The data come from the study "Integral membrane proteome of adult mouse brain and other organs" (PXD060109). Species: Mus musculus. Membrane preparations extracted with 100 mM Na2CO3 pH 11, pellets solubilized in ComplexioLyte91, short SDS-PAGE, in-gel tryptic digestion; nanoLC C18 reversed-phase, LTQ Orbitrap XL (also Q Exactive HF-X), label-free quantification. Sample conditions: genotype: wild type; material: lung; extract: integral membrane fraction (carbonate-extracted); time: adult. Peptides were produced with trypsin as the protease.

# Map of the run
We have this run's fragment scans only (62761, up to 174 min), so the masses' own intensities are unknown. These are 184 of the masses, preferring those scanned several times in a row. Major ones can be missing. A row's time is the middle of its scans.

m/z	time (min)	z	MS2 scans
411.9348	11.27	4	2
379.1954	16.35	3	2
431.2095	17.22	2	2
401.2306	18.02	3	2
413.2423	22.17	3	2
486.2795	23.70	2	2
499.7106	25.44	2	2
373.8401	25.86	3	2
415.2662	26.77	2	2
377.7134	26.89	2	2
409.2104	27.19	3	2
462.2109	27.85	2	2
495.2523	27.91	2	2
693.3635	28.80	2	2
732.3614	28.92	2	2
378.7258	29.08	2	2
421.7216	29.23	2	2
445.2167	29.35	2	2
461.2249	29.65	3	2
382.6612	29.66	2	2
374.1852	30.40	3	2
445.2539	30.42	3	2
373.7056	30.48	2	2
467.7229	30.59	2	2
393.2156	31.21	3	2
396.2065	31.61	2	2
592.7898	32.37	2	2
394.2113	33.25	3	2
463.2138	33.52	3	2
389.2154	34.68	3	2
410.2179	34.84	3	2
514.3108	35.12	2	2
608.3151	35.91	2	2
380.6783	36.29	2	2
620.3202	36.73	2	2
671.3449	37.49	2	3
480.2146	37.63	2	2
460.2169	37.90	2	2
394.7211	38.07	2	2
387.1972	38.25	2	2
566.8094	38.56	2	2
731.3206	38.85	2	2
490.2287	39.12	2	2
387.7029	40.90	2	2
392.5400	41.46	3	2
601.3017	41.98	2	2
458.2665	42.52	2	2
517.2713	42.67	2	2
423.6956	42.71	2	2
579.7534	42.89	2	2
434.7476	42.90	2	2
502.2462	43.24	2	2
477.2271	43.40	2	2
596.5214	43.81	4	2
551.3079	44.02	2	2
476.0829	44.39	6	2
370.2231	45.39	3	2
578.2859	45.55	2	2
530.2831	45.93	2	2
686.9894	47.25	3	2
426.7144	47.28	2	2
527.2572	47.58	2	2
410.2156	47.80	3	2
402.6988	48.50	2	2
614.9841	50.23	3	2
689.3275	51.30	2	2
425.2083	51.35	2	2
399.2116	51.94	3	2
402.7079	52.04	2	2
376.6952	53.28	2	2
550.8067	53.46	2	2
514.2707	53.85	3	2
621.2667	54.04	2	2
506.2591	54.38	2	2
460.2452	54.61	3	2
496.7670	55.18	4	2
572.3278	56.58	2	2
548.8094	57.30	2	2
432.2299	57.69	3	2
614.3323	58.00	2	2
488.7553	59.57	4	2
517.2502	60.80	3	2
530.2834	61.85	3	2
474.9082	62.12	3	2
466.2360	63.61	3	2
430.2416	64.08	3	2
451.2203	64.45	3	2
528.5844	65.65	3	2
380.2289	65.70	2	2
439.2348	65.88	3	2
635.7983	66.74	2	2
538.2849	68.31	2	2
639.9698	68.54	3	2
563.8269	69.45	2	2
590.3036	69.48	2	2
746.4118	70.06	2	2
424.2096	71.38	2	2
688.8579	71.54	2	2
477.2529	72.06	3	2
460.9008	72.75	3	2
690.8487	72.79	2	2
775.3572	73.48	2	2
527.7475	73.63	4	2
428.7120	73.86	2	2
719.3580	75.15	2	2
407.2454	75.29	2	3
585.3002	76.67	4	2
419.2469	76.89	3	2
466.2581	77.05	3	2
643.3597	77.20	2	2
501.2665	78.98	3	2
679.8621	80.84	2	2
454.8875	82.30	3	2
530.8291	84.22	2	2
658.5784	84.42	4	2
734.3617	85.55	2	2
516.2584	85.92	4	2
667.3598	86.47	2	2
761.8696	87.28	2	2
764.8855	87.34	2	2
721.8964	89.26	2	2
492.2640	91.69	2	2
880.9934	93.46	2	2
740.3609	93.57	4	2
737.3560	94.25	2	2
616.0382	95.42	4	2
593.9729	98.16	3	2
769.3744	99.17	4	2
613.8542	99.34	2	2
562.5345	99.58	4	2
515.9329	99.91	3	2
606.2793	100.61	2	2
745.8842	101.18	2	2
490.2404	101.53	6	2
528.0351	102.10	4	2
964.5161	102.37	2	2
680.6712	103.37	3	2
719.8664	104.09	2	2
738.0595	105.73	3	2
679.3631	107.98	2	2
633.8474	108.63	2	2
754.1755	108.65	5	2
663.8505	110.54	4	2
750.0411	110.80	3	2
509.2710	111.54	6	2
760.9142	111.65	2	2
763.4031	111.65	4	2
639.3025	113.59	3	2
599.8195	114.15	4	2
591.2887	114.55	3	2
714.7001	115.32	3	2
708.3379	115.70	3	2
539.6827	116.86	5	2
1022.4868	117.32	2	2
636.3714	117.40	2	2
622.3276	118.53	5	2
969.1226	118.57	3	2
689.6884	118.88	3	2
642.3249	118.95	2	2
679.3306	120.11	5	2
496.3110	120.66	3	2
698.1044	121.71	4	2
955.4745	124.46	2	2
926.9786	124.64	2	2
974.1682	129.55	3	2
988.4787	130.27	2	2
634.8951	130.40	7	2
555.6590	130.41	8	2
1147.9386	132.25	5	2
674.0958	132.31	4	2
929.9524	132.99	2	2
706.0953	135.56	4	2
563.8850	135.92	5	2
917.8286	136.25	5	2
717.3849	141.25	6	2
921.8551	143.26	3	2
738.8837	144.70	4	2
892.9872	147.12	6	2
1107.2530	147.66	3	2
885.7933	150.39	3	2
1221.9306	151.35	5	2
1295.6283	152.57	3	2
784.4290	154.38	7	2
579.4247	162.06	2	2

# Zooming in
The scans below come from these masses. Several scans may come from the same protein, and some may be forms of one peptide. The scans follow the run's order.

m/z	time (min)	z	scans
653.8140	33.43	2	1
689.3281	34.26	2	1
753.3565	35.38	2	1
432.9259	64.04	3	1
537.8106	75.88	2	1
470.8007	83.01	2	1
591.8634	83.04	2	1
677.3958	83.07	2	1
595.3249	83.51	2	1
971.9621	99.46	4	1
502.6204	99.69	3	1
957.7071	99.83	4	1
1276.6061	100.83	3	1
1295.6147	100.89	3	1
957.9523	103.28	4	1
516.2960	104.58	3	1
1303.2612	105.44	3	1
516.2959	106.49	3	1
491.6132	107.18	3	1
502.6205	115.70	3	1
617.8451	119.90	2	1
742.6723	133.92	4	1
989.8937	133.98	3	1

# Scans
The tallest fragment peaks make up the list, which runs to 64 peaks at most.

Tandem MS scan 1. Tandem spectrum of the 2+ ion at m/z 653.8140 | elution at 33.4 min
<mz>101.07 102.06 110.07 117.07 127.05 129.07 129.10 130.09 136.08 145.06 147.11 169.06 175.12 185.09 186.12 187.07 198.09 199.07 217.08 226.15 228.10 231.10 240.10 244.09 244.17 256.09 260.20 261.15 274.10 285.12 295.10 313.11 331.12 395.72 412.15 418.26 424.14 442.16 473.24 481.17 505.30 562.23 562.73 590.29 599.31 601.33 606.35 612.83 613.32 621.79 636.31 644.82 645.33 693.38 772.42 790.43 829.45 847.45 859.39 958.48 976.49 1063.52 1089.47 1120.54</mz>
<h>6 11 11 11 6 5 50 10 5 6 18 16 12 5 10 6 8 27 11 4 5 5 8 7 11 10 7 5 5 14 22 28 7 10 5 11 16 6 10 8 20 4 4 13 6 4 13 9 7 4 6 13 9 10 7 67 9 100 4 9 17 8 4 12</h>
Peaks accounted for: y1 +K 147.11 | y2 +L 260.20 | y4 +GT 418.26 | y5 +S 505.30 | y6 +T 606.35 | y7 +S 693.38 | y8 +P 790.43 | y8++ 395.72 | y9 +G 847.45 | y10 +E 976.49 | y11 +S 1063.52 | y12 +G 1120.54 | b2 +EG 187.07 | b3 +G 244.09 | b4 +S 331.12 | y1-H2O 129.10 | y1-NH3 130.09 | y8-H2O 772.42 | y9-H2O 829.45 | y10-H2O 958.48 | b2-H2O 169.06 | b4-H2O 313.11 | b5-H2O 442.16 | a1 102.06 | internal GS-CO 117.07 | internal GS-H2O 127.05 | internal GS 145.06 | internal PS 185.09 | internal SE-H2O 199.07 | internal SE 217.08 | internal GSE-H2O 256.09 | internal GSE 274.10
Peptide call: EGGSEGPSTSGTLK
Posterior probability: 90%

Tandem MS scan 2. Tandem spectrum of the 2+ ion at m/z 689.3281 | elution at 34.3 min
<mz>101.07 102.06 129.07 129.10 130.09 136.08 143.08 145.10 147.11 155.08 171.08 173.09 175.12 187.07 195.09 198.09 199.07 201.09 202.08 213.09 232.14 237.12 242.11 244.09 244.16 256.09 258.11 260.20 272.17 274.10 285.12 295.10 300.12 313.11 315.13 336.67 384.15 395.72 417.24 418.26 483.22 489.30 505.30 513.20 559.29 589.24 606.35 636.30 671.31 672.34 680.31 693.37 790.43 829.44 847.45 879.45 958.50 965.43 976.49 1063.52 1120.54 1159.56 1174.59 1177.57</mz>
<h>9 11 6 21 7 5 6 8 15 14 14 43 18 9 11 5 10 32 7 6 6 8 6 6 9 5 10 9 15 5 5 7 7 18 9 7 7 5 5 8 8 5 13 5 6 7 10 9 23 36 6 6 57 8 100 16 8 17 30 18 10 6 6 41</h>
Compared with scan 1, the neutral mass is about 71.03 Da heavier. The peaks in common include scan 1's y6, y7, y8, y8++, y9, y10, y11 and y12. Moved by the same mass: scan 1's b3 to 315.13 (b4 here).
Peaks accounted for: y1 +K 147.11 | y2 +L 260.20 | y4 +GT 418.26 | y6 +TS 606.35 | y7 +S 693.37 | y8 +P 790.43 | y8++ 395.72 | y9 +G 847.45 | y10 +E 976.49 | y11 +S 1063.52 | y12 +G 1120.54 | y13 +G 1177.57 | b2 +AE 201.09 | b3 +G 258.11 | b4 +G 315.13 | y1-H2O 129.10 | y1-NH3 130.09 | y9-H2O 829.44 | y13-H2O 1159.56 | b5-H2O 384.15 | b6-H2O 513.20 | a2 173.09 | internal GP 155.08 | internal EG 187.07 | internal GGS 202.08 | internal GPS 242.11 | internal EGG 244.09 | internal GSE-H2O 256.09 | internal GSE 274.10 | E immonium 102.06
Peptide call: AEGGSEGPSTSGTLK
Posterior probability: 99%

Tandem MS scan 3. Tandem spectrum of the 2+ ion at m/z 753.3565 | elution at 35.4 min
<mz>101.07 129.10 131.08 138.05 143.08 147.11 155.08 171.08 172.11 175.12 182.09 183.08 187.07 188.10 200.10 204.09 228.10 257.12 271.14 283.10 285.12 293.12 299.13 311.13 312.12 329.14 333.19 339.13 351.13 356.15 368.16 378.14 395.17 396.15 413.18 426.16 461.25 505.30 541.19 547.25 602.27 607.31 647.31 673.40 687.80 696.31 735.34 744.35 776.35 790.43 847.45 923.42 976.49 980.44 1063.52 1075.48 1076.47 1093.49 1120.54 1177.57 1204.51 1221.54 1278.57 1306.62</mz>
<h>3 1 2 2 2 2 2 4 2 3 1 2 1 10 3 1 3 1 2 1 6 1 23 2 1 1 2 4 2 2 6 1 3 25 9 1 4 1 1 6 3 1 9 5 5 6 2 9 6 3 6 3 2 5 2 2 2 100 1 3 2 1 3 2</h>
Relative to scan 2, this peptide measures about 128.06 Da heavier. Shared peaks include that scan's y1, y8, y9, y10, y11, y12 and y13. Shifted by that mass: that scan's b2 to 329.14 (b3 here).
Peaks accounted for: y1 +K 147.11 | y5 505.30 | y8 +PST 790.43 | y9 +G 847.45 | y10 +E 976.49 | y11 +S 1063.52 | y12 +G 1120.54 | y13 +G 1177.57 | y14 +E 1306.62 | b2 +QA 200.10 | b3 +E 329.14 | y1-H2O 129.10 | b2-H2O 182.09 | b2-NH3 183.08 | b3-H2O 311.13 | b3-NH3 312.12 | b4-H2O 368.16 | b5-NH3 426.16 | a1 101.07 | a2 172.11 | parent-H2O++ 744.35
Peptide call: QAEGGSEGPSTSGTLK
Posterior probability: 99%

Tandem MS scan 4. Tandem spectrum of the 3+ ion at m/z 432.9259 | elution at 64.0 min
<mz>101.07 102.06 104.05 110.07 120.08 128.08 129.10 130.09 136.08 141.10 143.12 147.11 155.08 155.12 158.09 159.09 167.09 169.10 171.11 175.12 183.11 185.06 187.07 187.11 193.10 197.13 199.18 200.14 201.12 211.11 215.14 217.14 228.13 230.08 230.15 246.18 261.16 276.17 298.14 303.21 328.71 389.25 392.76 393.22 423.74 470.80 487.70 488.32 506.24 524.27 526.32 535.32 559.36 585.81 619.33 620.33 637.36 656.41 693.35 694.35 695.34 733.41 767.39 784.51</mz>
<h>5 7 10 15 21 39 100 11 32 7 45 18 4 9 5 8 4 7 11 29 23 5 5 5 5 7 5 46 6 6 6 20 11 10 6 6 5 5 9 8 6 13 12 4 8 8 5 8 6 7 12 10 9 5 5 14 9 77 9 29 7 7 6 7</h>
Peaks accounted for: y1 +R 175.12 | y2 +T 276.17 | y3 +L 389.25 | y4 +V 488.32 | y5 +A 559.36 | y6 +P 656.41 | y6++ 328.71 | y7 +K 784.51 | y7++ 392.76 | y9++ +GV 470.80 | y10++ +E 535.32 | b2 +NL 228.13 | y1-NH3 158.09 | y10-H2O++ 526.32 | b2-NH3 211.11 | a2 200.14 | E immonium 102.06
Peptide call: NLEGVKPAVLTR
Posterior probability: 99%

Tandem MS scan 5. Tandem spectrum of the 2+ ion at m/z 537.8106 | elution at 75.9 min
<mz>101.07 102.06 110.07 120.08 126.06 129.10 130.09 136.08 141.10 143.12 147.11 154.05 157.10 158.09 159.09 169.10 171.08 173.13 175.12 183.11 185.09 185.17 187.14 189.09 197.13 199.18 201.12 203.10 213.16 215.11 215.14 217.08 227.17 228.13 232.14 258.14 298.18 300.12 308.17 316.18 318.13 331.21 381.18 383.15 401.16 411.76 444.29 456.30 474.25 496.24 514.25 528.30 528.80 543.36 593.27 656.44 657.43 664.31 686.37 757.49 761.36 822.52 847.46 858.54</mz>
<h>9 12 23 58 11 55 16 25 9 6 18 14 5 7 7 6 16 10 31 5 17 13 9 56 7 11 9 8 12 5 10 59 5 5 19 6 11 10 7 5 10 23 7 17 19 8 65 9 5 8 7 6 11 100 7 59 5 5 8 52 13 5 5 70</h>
Peaks accounted for: y1 +R 175.12 | y2 +G 232.14 | y3 +V 331.21 | y4 +L 444.29 | y5 +V 543.36 | y6 +L 656.44 | y7 +T 757.49 | y8 +T 858.54 | b2 +SE 217.08 | b3 +T 318.13 | y1-NH3 158.09 | y2-NH3 215.11 | b3-H2O 300.12 | b4-H2O 401.16 | b5-H2O 514.25 | a2 189.09 | internal VG-CO 129.10 | internal VG 157.10 | internal TT-H2O 185.09 | internal LV-CO 185.17 | internal TL-CO 187.14 | internal TL-H2O 197.13 | internal TT 203.10 | internal LV 213.16 | internal TL 215.14 | internal TTL-H2O 298.18 | internal TTL 316.18 | E immonium 102.06
Peptide call: SETTLVLVGR
Posterior probability: 99%

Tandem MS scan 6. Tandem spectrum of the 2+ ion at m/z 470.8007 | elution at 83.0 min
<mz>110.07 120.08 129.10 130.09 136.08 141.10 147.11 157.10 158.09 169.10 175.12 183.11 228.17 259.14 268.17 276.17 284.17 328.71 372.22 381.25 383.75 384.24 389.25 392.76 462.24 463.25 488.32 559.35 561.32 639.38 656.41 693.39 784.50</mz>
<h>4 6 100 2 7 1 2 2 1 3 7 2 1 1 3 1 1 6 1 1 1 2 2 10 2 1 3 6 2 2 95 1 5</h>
Compared with scan 4, the neutral mass is about 356.17 Da lighter. Shared peaks include that scan's y2, y3, y4, y5, y6, y6++, y7 and y7++.
Peaks accounted for: y1 +R 175.12 | y2 +T 276.17 | y3 +L 389.25 | y4 +V 488.32 | y5 +A 559.35 | y6 +P 656.41 | y6++ 328.71 | y7 +K 784.50 | y7++ 392.76 | b2 +GV 157.10 | b8++ 383.75 | y1-NH3 158.09 | y2-NH3 259.14 | y3-NH3 372.22 | y6-NH3 639.38 | y7-NH3++ 384.24 | b3-NH3 268.17 | b4-NH3++ 183.11 | a2 129.10 | internal PA-CO 141.10 | internal PA 169.10 | internal VK 228.17 | internal PAVL 381.25
Peptide call: GVKPAVLTR
Posterior probability: 99%

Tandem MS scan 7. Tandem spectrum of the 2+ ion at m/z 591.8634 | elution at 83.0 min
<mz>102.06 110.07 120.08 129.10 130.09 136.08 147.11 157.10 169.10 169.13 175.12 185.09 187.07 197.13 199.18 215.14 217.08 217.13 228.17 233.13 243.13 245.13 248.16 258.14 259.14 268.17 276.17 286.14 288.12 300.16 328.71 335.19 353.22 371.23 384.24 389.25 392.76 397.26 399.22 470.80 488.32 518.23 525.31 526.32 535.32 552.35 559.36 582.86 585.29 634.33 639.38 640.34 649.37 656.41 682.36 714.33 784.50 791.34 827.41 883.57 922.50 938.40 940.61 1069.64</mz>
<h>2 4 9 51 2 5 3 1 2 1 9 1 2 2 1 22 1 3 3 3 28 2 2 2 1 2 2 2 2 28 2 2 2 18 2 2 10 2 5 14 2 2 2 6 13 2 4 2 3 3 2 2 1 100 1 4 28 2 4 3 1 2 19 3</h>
Compared with scan 4, the neutral mass is about 114.04 Da lighter. Recurring here: scan 4's y4, y5, y6, y6++, y7, y7++, y9++ and y10++.
Peaks accounted for: y1 +R 175.12 | y2 +T 276.17 | y3 +L 389.25 | y4 +V 488.32 | y5 +A 559.36 | y6 +P 656.41 | y6++ 328.71 | y7 +K 784.50 | y7++ 392.76 | y8 +V 883.57 | y9++ +G 470.80 | y10 +E 1069.64 | y10++ 535.32 | b2 +LE 243.13 | b3 +G 300.16 | b4 +V 399.22 | y2-NH3 259.14 | y6-NH3 639.38 | y7-NH3++ 384.24 | y10-H2O++ 526.32 | a2 215.14 | a4 371.23 | parent-H2O++ 582.86 | internal GV-CO 129.10 | internal GV 157.10 | internal PA 169.10 | internal EG 187.07 | internal VK 228.17 | internal PAV 268.17 | internal EGV 286.14 | E immonium 102.06
Peptide call: LEGVKPAVLTR
Posterior probability: 99%

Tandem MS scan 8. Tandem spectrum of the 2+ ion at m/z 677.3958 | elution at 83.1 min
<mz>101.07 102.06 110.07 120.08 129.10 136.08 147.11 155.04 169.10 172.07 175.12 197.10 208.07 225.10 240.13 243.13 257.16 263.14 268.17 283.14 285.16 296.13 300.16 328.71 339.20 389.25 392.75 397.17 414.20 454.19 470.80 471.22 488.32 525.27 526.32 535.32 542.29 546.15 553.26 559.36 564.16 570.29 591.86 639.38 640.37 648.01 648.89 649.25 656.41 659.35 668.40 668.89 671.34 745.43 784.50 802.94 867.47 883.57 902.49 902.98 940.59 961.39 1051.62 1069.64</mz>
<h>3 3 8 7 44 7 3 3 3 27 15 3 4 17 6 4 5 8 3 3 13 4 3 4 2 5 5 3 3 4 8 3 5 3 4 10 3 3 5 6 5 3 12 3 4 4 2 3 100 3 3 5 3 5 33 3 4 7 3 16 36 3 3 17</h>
Relative to scan 4, this peptide measures about 57.02 Da heavier. Recurring here: that scan's y4, y5, y6, y6++, y7, y7++, y9++ and y10++. Shifted by that mass: that scan's b2 to 285.16 (b3 here).
Peaks accounted for: y1 +R 175.12 | y3 +LT 389.25 | y4 +V 488.32 | y5 +A 559.36 | y6 +P 656.41 | y6++ 328.71 | y7 +K 784.50 | y7++ 392.75 | y8 +V 883.57 | y9 +G 940.59 | y9++ 470.80 | y10 +E 1069.64 | y10++ 535.32 | y11++ +L 591.86 | y12++ +N 648.89 | b2 +GN 172.07 | b3 +L 285.16 | b4 +E 414.20 | b5 +G 471.22 | b6 +V 570.29 | y6-NH3 639.38 | y10-H2O 1051.62 | y10-H2O++ 526.32 | y12-NH3++ 640.37 | b2-NH3 155.04 | b4-NH3 397.17 | b5-NH3 454.19 | b6-NH3 553.26 | a3 257.16 | a6 542.29 | parent-H2O++ 668.40 | parent-NH3++ 668.89 | internal PA 169.10 | internal LE 243.13 | internal PAV 268.17 | internal LEG 300.16 | E immonium 102.06
Peptide call: GNLEGVKPAVLTR
Posterior probability: 99%

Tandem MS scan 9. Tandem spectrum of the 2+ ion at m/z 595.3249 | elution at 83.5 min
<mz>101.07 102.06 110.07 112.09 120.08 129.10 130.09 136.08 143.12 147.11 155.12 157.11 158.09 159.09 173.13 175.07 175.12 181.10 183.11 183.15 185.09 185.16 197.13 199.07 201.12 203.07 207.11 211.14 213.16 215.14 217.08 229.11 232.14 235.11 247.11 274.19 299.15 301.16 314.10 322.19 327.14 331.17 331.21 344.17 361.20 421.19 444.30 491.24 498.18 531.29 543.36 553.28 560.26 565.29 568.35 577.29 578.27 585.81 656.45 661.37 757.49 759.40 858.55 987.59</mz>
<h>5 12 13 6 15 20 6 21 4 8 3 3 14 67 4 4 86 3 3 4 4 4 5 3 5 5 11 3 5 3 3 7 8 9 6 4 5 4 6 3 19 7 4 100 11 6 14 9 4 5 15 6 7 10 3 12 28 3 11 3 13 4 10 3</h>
Against scan 5, this peptide measures about 115.03 Da heavier. The peaks in common include that scan's y1, y2, y3, y4, y5, y6, y7 and y8.
Peaks accounted for: y1 +R 175.12 | y2 +G 232.14 | y3 +V 331.21 | y4 +L 444.30 | y5 +V 543.36 | y6 +L 656.45 | y7 +T 757.49 | y8 +T 858.55 | y9 +E 987.59 | b2 +DS 203.07 | y1-H2O 157.11 | y1-NH3 158.09 | b3-H2O 314.10 | a2 175.07 | E immonium 102.06 | R-NH3 immonium 112.09
Peptide call: DSETTLVLVGR
Posterior probability: 99%

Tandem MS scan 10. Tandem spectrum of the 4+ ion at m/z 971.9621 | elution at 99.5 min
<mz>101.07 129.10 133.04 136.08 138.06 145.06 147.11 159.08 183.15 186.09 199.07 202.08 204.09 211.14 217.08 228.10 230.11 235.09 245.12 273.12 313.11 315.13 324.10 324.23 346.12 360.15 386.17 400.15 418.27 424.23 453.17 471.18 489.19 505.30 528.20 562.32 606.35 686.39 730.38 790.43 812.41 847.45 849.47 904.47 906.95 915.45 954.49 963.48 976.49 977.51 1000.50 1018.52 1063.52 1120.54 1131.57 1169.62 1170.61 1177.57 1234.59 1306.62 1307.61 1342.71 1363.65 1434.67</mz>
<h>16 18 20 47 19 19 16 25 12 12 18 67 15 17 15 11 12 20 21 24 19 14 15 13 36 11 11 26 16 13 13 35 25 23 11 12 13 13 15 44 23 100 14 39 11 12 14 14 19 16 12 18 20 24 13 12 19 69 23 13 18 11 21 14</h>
Peaks accounted for: no ion series assigned
Peptide call: not identified

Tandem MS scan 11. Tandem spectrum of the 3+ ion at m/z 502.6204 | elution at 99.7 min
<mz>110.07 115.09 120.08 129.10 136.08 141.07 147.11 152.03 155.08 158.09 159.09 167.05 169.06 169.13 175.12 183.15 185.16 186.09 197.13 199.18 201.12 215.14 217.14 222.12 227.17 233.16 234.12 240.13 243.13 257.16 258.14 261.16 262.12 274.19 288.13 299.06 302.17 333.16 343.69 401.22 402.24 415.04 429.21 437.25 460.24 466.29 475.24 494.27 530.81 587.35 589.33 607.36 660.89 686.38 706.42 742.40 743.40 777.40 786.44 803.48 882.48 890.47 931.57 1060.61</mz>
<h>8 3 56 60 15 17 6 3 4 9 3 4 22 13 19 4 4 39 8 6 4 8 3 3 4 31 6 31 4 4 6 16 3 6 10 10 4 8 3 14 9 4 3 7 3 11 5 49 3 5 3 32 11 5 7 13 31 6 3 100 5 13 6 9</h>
Peaks accounted for: no ion series assigned
Peptide call: unknown

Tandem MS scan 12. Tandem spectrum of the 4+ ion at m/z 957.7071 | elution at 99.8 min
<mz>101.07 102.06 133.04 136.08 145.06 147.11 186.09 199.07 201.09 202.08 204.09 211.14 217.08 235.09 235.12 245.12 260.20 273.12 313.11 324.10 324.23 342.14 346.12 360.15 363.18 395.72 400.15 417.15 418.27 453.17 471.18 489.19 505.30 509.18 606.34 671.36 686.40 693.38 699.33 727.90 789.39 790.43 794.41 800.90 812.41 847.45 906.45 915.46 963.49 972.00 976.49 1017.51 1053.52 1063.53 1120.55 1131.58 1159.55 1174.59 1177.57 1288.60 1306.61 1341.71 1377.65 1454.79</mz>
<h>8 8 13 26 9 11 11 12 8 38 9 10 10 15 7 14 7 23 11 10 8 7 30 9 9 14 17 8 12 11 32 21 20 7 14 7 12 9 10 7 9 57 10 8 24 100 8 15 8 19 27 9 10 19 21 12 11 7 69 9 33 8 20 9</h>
Relative to scan 3, this peptide measures about 2322.10 Da heavier. The peaks in common include scan 3's y5, y8, y9, y10, y11, y12, y13 and y14.
Peaks accounted for: y1 +K 147.11 | y2 +L 260.20 | y4 +GT 418.27 | y5 +S 505.30 | y6 +T 606.34 | y8 +PS 790.43 | y8++ 395.72 | y9 +G 847.45 | y10 +E 976.49 | y11 +S 1063.53 | y12 +G 1120.55 | y13 +G 1177.57 | y14 +E 1306.61 | y15 +A 1377.65 | b2 +SG 145.06 | b3 +G 202.08 | b4 +A 273.12 | b5 +S 360.15 | b6 +E 489.19 | b8 +PL 699.33 | b9 +L 812.41 | b16++ 800.90 | b18++ +TQ 915.46 | b19++ +L 972.00 | b20++ +Y 1053.52 | y13-H2O 1159.55 | y14-H2O 1288.60 | b5-H2O 342.14 | b6-H2O 471.18 | b9-H2O 794.41 | b18-H2O++ 906.45 | b19-NH3++ 963.49 | a4 245.12 | internal GQ 186.09 | internal SE-H2O 199.07 | internal AE 201.09 | internal PL 211.14 | internal SE 217.08 | internal PH 235.12 | internal PLL 324.23 | internal C(cam)GQ 346.12 | internal PHQ 363.18 | internal C(cam)GQA 417.15 | internal YC(cam)GQ 509.18 | internal PLLPHQ 686.40 | Q immonium 101.07 | E immonium 102.06 | C(cam) immonium 133.04 | Y immonium 136.08
Peptide call: SGGASEPLLPHQPSLETQLYC(cam)GQAEGGSEGPSTSGTLK
Posterior probability: 99%

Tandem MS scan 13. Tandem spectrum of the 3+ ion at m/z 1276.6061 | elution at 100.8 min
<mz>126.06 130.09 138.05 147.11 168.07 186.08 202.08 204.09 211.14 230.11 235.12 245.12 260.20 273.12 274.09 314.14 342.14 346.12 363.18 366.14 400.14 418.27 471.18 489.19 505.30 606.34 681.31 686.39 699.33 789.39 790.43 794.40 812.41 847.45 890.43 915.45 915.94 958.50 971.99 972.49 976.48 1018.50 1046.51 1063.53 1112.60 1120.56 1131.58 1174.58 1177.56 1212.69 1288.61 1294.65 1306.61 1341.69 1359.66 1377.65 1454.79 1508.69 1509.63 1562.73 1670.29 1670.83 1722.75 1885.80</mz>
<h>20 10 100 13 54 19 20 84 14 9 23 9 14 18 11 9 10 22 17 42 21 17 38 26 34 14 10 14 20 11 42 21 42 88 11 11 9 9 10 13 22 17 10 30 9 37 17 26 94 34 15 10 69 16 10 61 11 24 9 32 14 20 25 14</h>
Same neutral mass as scan 12, at another charge. Recurring here: that scan's y8, y9, y10, y11, y12, y13, y14 and y15.
Peaks accounted for: y1 +K 147.11 | y2 +L 260.20 | y4 +GT 418.27 | y5 +S 505.30 | y6 +T 606.34 | y8 +PS 790.43 | y9 +G 847.45 | y10 +E 976.48 | y11 +S 1063.53 | y12 +G 1120.56 | y13 +G 1177.56 | y14 +E 1306.61 | y15 +A 1377.65 | y17 +GQ 1562.73 | y18 +C(cam) 1722.75 | y19 +Y 1885.80 | y29++ 1508.69 | y32++ +PLL 1670.29 | b3 +SGG 202.08 | b4 +A 273.12 | b6 +SE 489.19 | b8 +PL 699.33 | b9 +L 812.41 | b11 +PH 1046.51 | b12 +Q 1174.58 | b18++ 915.45 | b19++ +L 971.99 | y1-NH3 130.09 | y14-H2O 1288.61 | b5-H2O 342.14 | b6-H2O 471.18 | b8-H2O 681.31 | b9-H2O 794.40 | a4 245.12 | internal PL 211.14 | internal TQ 230.11 | internal PH 235.12 | internal SEP 314.14 | internal C(cam)GQ 346.12 | internal PHQ 363.18 | internal PLLPHQ 686.39 | b19++ isotope 972.49
Peptide call: SGGASEPLLPHQPSLETQLYC(cam)GQAEGGSEGPSTSGTLK
Posterior probability: 99%

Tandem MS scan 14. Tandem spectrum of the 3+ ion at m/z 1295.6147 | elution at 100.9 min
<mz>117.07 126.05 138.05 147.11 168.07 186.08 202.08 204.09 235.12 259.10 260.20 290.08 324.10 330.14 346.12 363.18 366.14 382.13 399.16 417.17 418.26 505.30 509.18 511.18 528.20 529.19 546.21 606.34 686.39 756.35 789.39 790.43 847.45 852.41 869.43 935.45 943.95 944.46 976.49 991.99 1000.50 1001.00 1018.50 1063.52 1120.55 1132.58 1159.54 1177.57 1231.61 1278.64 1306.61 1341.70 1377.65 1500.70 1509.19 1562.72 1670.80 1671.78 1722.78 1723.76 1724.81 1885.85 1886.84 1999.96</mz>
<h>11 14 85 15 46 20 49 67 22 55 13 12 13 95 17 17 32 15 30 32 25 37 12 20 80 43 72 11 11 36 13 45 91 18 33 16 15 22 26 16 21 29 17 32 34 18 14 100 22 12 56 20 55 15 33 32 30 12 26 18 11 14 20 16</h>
Relative to scan 12, this peptide measures about 57.02 Da heavier. Recurring here: that scan's y8, y9, y10, y11, y12, y13, y14 and y15. Moved by the same mass: scan 12's b2 to 202.08, b3 to 259.10, b4 to 330.14, b5 to 417.17, b6 to 546.21.
Peaks accounted for: y1 +K 147.11 | y2 +L 260.20 | y4 +GT 418.26 | y5 +S 505.30 | y6 +T 606.34 | y8 +PS 790.43 | y9 +G 847.45 | y10 +E 976.49 | y11 +S 1063.52 | y12 +G 1120.55 | y13 +G 1177.57 | y14 +E 1306.61 | y15 +A 1377.65 | y17 +GQ 1562.72 | y18 +C(cam) 1722.78 | y19 +Y 1885.85 | b2 +(cam)-SG 202.08 | b3 +G 259.10 | b4 +A 330.14 | b5 +S 417.17 | b6 +E 546.21 | b8 +PL 756.35 | b9 +L 869.43 | b12 +PHQ 1231.61 | b18++ 943.95 | b19++ +L 1000.50 | y13-H2O 1159.54 | b5-H2O 399.16 | b6-H2O 528.20 | b18-NH3++ 935.45 | b19-NH3++ 991.99 | a1 117.07 | internal PH 235.12 | internal YC(cam) 324.10 | internal C(cam)GQ 346.12 | internal PHQ 363.18 | internal YC(cam)GQ 509.18 | b18++ isotope 944.46 | b19++ isotope 1001.00 | y19 isotope 1886.84
Peptide call: (cam)-SGGASEPLLPHQPSLETQLYC(cam)GQAEGGSEGPSTSGTLK
Posterior probability: 65%

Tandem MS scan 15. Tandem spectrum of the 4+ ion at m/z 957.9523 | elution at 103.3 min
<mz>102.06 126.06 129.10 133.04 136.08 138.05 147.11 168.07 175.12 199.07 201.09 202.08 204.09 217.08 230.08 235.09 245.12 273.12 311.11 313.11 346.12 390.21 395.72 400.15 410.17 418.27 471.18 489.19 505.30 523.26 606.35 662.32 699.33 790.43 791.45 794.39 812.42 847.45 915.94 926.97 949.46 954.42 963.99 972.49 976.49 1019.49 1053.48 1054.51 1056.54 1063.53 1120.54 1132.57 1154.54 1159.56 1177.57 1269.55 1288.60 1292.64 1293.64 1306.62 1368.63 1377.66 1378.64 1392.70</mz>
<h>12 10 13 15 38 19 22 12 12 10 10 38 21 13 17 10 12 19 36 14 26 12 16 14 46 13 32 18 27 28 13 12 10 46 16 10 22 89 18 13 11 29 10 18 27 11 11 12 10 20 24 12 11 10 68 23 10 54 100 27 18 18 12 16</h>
Compared with scan 12, the neutral mass is about 0.98 Da heavier. The peaks in common include scan 12's y8++, y9, y10, y11, y12, y13, y14 and y15. Shifted by that mass, divided by the ion's charge: that scan's b18++ to 915.94, b19++ to 972.49.
Peaks accounted for: y1 +K 147.11 | y4 +GTL 418.27 | y5 +S 505.30 | y6 +T 606.35 | y8 +PS 790.43 | y8++ 395.72 | y9 +G 847.45 | y10 +E 976.49 | y11 +S 1063.53 | y12 +G 1120.54 | y13 +G 1177.57 | y14 +E 1306.62 | y15 +A 1377.66 | b3 +SGG 202.08 | b4 +A 273.12 | b6 +SE 489.19 | b8 +PL 699.33 | b9 +L 812.42 | b18++ 915.94 | b19++ +L 972.49 | y1-H2O 129.10 | y11-H2O++ 523.26 | y13-H2O 1159.56 | y14-H2O 1288.60 | b6-H2O 471.18 | b9-H2O 794.39 | b19-NH3++ 963.99 | a4 245.12 | internal SE-H2O 199.07 | internal AE 201.09 | internal SE 217.08 | internal C(cam)GQ 346.12 | E immonium 102.06 | C(cam) immonium 133.04 | Y immonium 136.08
Peptide call: SGGASEPLLPHQ(deam)PSLETQLYC(cam)GQAEGGSEGPSTSGTLK
Posterior probability: 50%
Other possibilities: SGGASEPLLPHQPSLETQ(deam)LYC(cam)GQAEGGSEGPSTSGTLK [40%]
The doubt is over which residue is modified.

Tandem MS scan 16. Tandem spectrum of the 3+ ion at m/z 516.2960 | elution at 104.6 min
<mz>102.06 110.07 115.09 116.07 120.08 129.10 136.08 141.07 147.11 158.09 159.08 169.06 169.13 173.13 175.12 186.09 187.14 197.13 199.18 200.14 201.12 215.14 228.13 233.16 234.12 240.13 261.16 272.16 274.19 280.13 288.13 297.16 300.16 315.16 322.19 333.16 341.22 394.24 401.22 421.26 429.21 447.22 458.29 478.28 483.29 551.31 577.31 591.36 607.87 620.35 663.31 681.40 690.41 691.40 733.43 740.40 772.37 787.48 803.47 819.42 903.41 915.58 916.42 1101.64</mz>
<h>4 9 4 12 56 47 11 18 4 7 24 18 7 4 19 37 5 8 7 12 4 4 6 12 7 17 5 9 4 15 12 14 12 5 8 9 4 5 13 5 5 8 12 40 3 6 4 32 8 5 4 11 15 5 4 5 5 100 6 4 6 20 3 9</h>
Peaks accounted for: y1 +R 175.12 | y2 +V 274.19 | y3 +F 421.26 | y4 +G 478.28 | y5 +L 591.36 | y7 +PV 787.48 | y7++ 394.24 | y8 +K 915.58 | y8++ 458.29 | y9 +E(cam) 1101.64 | y10++ +L 607.87 | y11++ +F 681.40 | b2 +AN 186.09 | b3 +F 333.16 | b2-NH3 169.06 | b4-NH3 429.21 | a2 158.09 | internal PV-CO 169.13 | internal PV 197.13 | internal FL-CO 233.16 | internal FL 261.16 | internal LE(cam)-CO 272.16 | internal E(cam)K-H2O 297.16 | internal LE(cam) 300.16 | internal E(cam)K 315.16 | internal FLE(cam) 447.22 | F immonium 120.08
Peptide call: ANFLE(cam)KPVLGFVR
Posterior probability: 90%

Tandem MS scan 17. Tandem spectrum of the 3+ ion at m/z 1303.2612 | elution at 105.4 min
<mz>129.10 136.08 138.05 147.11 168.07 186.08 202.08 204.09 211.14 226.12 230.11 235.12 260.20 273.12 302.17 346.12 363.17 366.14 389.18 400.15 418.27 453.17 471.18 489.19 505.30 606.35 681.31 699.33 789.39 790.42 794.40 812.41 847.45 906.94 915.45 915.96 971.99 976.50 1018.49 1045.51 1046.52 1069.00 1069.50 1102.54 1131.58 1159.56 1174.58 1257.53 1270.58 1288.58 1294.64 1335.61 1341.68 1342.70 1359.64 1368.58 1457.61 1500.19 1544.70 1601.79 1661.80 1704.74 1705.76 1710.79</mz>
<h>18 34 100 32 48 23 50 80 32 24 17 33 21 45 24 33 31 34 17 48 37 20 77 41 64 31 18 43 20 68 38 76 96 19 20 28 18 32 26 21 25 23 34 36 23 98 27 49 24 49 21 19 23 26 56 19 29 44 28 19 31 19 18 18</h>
Against scan 12, the neutral mass is about 79.96 Da heavier. The peaks in common include that scan's y1, y2, y4, y5, y6, y8, y9 and y10. Moved by the same mass: scan 12's y13 to 1257.53, y15 to 1457.61.
Peaks accounted for: y1 +K 147.11 | y2 +L 260.20 | y4 +GT 418.27 | y5 +S 505.30 | y6 +T 606.35 | y8 +PS 790.42 | y9 +G 847.45 | y10 +E 976.50 | y13 +GGS(ph) 1257.53 | y15 +AE 1457.61 | b3 +SGG 202.08 | b4 +A 273.12 | b6 +SE 489.19 | b8 +PL 699.33 | b9 +L 812.41 | b11 +PH 1046.52 | b12 +Q 1174.58 | b18++ 915.45 | b19++ +L 971.99 | y1-H2O 129.10 | y11-H3PO4 1045.51 | y12-H3PO4 1102.54 | y13-H3PO4 1159.56 | y14-H3PO4 1288.58 | y14-H2O 1368.58 | y15-H3PO4 1359.64 | y17-H3PO4 1544.70 | y18-H3PO4 1704.74 | b6-H2O 471.18 | b8-H2O 681.31 | b9-H2O 794.40 | b18-NH3++ 906.94 | parent-H3PO4+++ 1270.58 | internal PL 211.14 | internal QP 226.12 | internal TQ 230.11 | internal PH 235.12 | internal C(cam)GQ 346.12 | internal PHQ 363.17 | Y immonium 136.08 | b18++ isotope 915.96
Peptide call: SGGASEPLLPHQPSLETQLYC(cam)GQAEGGS(ph)EGPSTSGTLK
Posterior probability: 99%

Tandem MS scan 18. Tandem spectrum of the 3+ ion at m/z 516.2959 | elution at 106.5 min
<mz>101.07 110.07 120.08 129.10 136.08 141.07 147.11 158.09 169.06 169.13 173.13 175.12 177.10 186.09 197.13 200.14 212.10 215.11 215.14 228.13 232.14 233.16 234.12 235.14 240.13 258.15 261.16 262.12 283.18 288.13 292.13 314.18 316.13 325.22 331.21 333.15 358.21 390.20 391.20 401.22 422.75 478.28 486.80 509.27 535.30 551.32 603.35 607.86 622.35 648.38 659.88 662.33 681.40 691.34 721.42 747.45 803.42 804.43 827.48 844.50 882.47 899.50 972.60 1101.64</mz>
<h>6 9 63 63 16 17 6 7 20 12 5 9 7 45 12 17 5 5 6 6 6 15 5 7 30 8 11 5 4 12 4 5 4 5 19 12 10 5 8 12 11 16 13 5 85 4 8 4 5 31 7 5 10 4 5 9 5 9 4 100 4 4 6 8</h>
Peaks accounted for: no ion series assigned
Peptide call: no peptide assigned

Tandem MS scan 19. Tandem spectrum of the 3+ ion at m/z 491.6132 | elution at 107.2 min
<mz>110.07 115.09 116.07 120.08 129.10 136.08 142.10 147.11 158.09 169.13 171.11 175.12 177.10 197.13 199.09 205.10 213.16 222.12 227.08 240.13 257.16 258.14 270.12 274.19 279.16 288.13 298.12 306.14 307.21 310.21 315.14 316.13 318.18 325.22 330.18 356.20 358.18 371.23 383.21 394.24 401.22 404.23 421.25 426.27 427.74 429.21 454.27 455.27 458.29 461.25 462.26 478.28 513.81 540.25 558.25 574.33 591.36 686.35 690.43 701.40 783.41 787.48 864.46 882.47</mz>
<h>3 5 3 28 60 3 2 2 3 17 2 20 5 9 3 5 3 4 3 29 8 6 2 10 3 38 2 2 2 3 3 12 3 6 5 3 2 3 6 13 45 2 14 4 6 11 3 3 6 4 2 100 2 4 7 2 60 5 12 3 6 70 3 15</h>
Compared with scan 16, the neutral mass is about 74.05 Da lighter. Recurring here: that scan's y1, y2, y3, y4, y5, y7, y7++ and y8++.
Peaks accounted for: y1 +R 175.12 | y2 +V 274.19 | y3 +F 421.25 | y4 +G 478.28 | y5 +L 591.36 | y6 +V 690.43 | y7 +P 787.48 | y7++ 394.24 | y8++ +K 458.29 | y12++ 701.40 | b3 +AN(-nh3)F 316.13 | b4 +L 429.21 | b5 +E 558.25 | b6 +K 686.35 | b7 +P 783.41 | b8 +V 882.47 | y1-NH3 158.09 | y2-NH3 257.16 | y3-NH3 404.23 | y4-NH3 461.25 | y5-NH3 574.33 | y9-H2O++ 513.81 | b3-H2O 298.12 | b5-H2O 540.25 | b8-H2O 864.46 | a3 288.13 | a4 401.22 | internal PV-CO 169.13 | internal LG 171.11 | internal GF-CO 177.10 | internal PV 197.13 | internal GF 205.10 | internal VL 213.16 | internal EK-H2O 240.13 | internal EK 258.14 | internal PVL 310.21 | internal LGF 318.18 | internal KPV 325.22 | internal N(-nh3)FL 358.18 | internal LEK 371.23 | internal EKPV 454.27 | F immonium 120.08
Peptide call: AN(-nh3)FLEKPVLGFVR
Posterior probability: 75%

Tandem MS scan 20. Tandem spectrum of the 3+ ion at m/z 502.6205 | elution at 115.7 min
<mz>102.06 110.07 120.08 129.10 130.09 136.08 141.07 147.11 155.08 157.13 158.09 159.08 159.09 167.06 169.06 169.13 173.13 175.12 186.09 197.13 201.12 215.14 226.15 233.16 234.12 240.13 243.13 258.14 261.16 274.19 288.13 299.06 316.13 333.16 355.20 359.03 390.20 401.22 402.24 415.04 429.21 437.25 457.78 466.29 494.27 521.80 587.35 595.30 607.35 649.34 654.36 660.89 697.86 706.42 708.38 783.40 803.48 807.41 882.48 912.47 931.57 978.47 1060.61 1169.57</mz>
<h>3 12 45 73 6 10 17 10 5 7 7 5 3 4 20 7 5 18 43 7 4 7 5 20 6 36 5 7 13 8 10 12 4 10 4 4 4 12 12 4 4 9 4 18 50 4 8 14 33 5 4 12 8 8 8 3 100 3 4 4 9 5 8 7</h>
Peaks accounted for: no ion series assigned
Peptide call: unassigned

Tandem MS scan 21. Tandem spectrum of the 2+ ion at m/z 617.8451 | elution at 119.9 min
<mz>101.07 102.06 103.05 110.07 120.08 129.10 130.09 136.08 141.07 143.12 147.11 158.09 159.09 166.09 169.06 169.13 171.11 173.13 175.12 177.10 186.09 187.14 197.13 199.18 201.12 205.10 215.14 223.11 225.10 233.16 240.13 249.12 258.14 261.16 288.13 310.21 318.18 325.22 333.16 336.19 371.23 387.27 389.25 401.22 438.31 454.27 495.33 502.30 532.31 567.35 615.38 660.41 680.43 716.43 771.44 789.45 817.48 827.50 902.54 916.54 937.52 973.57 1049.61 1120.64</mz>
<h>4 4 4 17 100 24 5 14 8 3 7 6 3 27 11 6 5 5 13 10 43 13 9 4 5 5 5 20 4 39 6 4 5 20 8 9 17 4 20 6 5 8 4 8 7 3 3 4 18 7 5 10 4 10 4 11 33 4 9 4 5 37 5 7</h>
Against scan 16, this peptide measures about 312.19 Da lighter. Shared peaks include that scan's b2 and b3. Shifted by that mass: that scan's y4 to 166.09 (y1 here), y9 to 789.45 (y7 here).
Peaks accounted for: y1 +F 166.09 | y2 +G 223.11 | y3 +L 336.19 | y5 +PV 532.31 | y6 +K 660.41 | y7 +E 789.45 | y8 +L 902.54 | y9 +F 1049.61 | b2 +AN 186.09 | b3 +F 333.16 | y2-H2O 205.10 | y3-H2O 318.18 | y7-H2O 771.44 | b2-NH3 169.06 | a2 158.09 | internal PVL 310.21 | internal KPV 325.22 | internal LEK 371.23 | internal KPVL 438.31 | internal EKPV 454.27 | E immonium 102.06 | F immonium 120.08
Peptide call: ANFLEKPVLGF
Posterior probability: 99%

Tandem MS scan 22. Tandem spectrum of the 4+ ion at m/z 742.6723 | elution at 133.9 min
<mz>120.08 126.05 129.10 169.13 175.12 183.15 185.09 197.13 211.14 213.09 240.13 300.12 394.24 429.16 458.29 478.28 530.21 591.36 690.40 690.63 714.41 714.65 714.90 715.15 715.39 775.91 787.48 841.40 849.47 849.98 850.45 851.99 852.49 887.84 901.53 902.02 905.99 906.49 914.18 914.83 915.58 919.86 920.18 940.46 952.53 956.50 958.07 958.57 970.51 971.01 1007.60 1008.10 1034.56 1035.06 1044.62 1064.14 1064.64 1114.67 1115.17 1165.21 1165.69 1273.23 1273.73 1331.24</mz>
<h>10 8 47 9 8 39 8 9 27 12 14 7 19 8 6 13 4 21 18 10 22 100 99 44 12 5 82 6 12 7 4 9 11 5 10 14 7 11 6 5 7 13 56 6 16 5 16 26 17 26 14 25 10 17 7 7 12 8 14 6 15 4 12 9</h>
Relative to scan 16, the neutral mass is about 1420.79 Da heavier. The peaks in common include scan 16's y1, y4, y5, y7, y7++, y8 and y8++.
Peaks accounted for: y1 +R 175.12 | y4 +GFV 478.28 | y5 +L 591.36 | y7 +PV 787.48 | y7++ 394.24 | y8 +K 915.58 | y8++ 458.29 | y9 +E 1044.62 | y15++ 851.99 | y16++ +V 901.53 | y17++ +L 958.07 | y18++ +V 1007.60 | y19++ +L 1064.14 | y20++ +T 1114.67 | y23++ +SET 1273.23 | b2 +IP 211.14 | b8 841.40 | b17++ 905.99 | a2 183.15 | internal PDS 300.12 | internal PDSE 429.16 | internal PDSET 530.21 | F immonium 120.08 | y15++ isotope 852.49 | y16++ isotope 902.02 | b17++ isotope 906.49 | y17++ isotope 958.57 | y18++ isotope 1008.10 | y19++ isotope 1064.64 | y20++ isotope 1115.17 | y23++ isotope 1273.73
Peptide call: IPPDSETTLVLVGRANFLEKPVLGFVR
Posterior probability: 99%

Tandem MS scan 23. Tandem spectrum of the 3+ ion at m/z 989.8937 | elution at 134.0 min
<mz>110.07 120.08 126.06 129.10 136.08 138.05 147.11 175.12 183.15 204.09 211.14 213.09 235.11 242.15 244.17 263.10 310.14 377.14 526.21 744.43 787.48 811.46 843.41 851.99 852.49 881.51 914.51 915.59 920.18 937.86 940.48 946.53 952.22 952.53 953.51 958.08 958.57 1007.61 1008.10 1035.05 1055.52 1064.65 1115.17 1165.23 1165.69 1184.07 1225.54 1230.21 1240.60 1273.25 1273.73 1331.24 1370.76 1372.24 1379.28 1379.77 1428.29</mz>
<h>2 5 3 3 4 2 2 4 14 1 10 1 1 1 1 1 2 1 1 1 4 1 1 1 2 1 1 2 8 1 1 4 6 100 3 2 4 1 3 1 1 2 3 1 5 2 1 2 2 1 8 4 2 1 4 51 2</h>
Same neutral mass as scan 22, at another charge and at about the same time. Recurring here: scan 22's b2, y1, y7, y8, y15++, y17++, y18++ and y23++.
Peaks accounted for: y1 +R 175.12 | y7 787.48 | y8 +K 915.59 | y15++ 851.99 | y17++ +LV 958.08 | y18++ +V 1007.61 | y23++ 1273.25 | y25++ +PD 1379.28 | b2 +IP 211.14 | y25-NH3++ 1370.76 | b18-H2O++ 953.51 | a2 183.15 | F immonium 120.08 | y15++ isotope 852.49
Peptide call: IPPDSETTLVLVGRANFLEKPVLGFVR
Posterior probability: 90%

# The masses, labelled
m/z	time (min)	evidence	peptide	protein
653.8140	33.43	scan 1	EGGSEGPSTSGTLK	Slc4a1
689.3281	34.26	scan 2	AEGGSEGPSTSGTLK	Slc4a1
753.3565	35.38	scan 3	QAEGGSEGPSTSGTLK	Slc4a1
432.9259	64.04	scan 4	NLEGVKPAVLTR	Slc4a1
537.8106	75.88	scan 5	SETTLVLVGR	Slc4a1
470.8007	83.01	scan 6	GVKPAVLTR	Slc4a1
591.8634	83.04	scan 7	LEGVKPAVLTR	Slc4a1
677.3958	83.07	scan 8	GNLEGVKPAVLTR	Slc4a1
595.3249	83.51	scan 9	DSETTLVLVGR	Slc4a1
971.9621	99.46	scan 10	not assigned	-
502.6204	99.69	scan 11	not assigned	-
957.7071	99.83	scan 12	SGGASEPLLPHQPSLETQLYC(cam)GQAEGGSEGPSTSGTLK	Slc4a1
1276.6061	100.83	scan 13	SGGASEPLLPHQPSLETQLYC(cam)GQAEGGSEGPSTSGTLK	Slc4a1
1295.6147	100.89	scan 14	(cam)-SGGASEPLLPHQPSLETQLYC(cam)GQAEGGSEGPSTSGTLK (uncertain)	Slc4a1, if the peptide is right
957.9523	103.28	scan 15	SGGASEPLLPHQ(deam)PSLETQLYC(cam)GQAEGGSEGPSTSGTLK (site uncertain)	Slc4a1
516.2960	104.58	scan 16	ANFLE(cam)KPVLGFVR	Slc4a1
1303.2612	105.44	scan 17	SGGASEPLLPHQPSLETQLYC(cam)GQAEGGS(ph)EGPSTSGTLK	Slc4a1
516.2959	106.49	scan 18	not assigned	-
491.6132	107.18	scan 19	AN(-nh3)FLEKPVLGFVR (uncertain)	Slc4a1, if the peptide is right
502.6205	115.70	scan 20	not assigned	-
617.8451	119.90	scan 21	ANFLEKPVLGF	Slc4a1
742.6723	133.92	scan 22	IPPDSETTLVLVGRANFLEKPVLGFVR	Slc4a1
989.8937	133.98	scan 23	IPPDSETTLVLVGRANFLEKPVLGFVR	Slc4a1

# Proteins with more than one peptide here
- Scans 1, 2, 3, 4, 5, 6, 7, 8, 9, 12, 13, 15, 16, 17, 21, 22 and 23: 13 peptides of Band 3 anion transport protein (Slc4a1, P04919). These scans cover residues 182-259 of its 929 residues. Scans 14 and 19 may belong here too.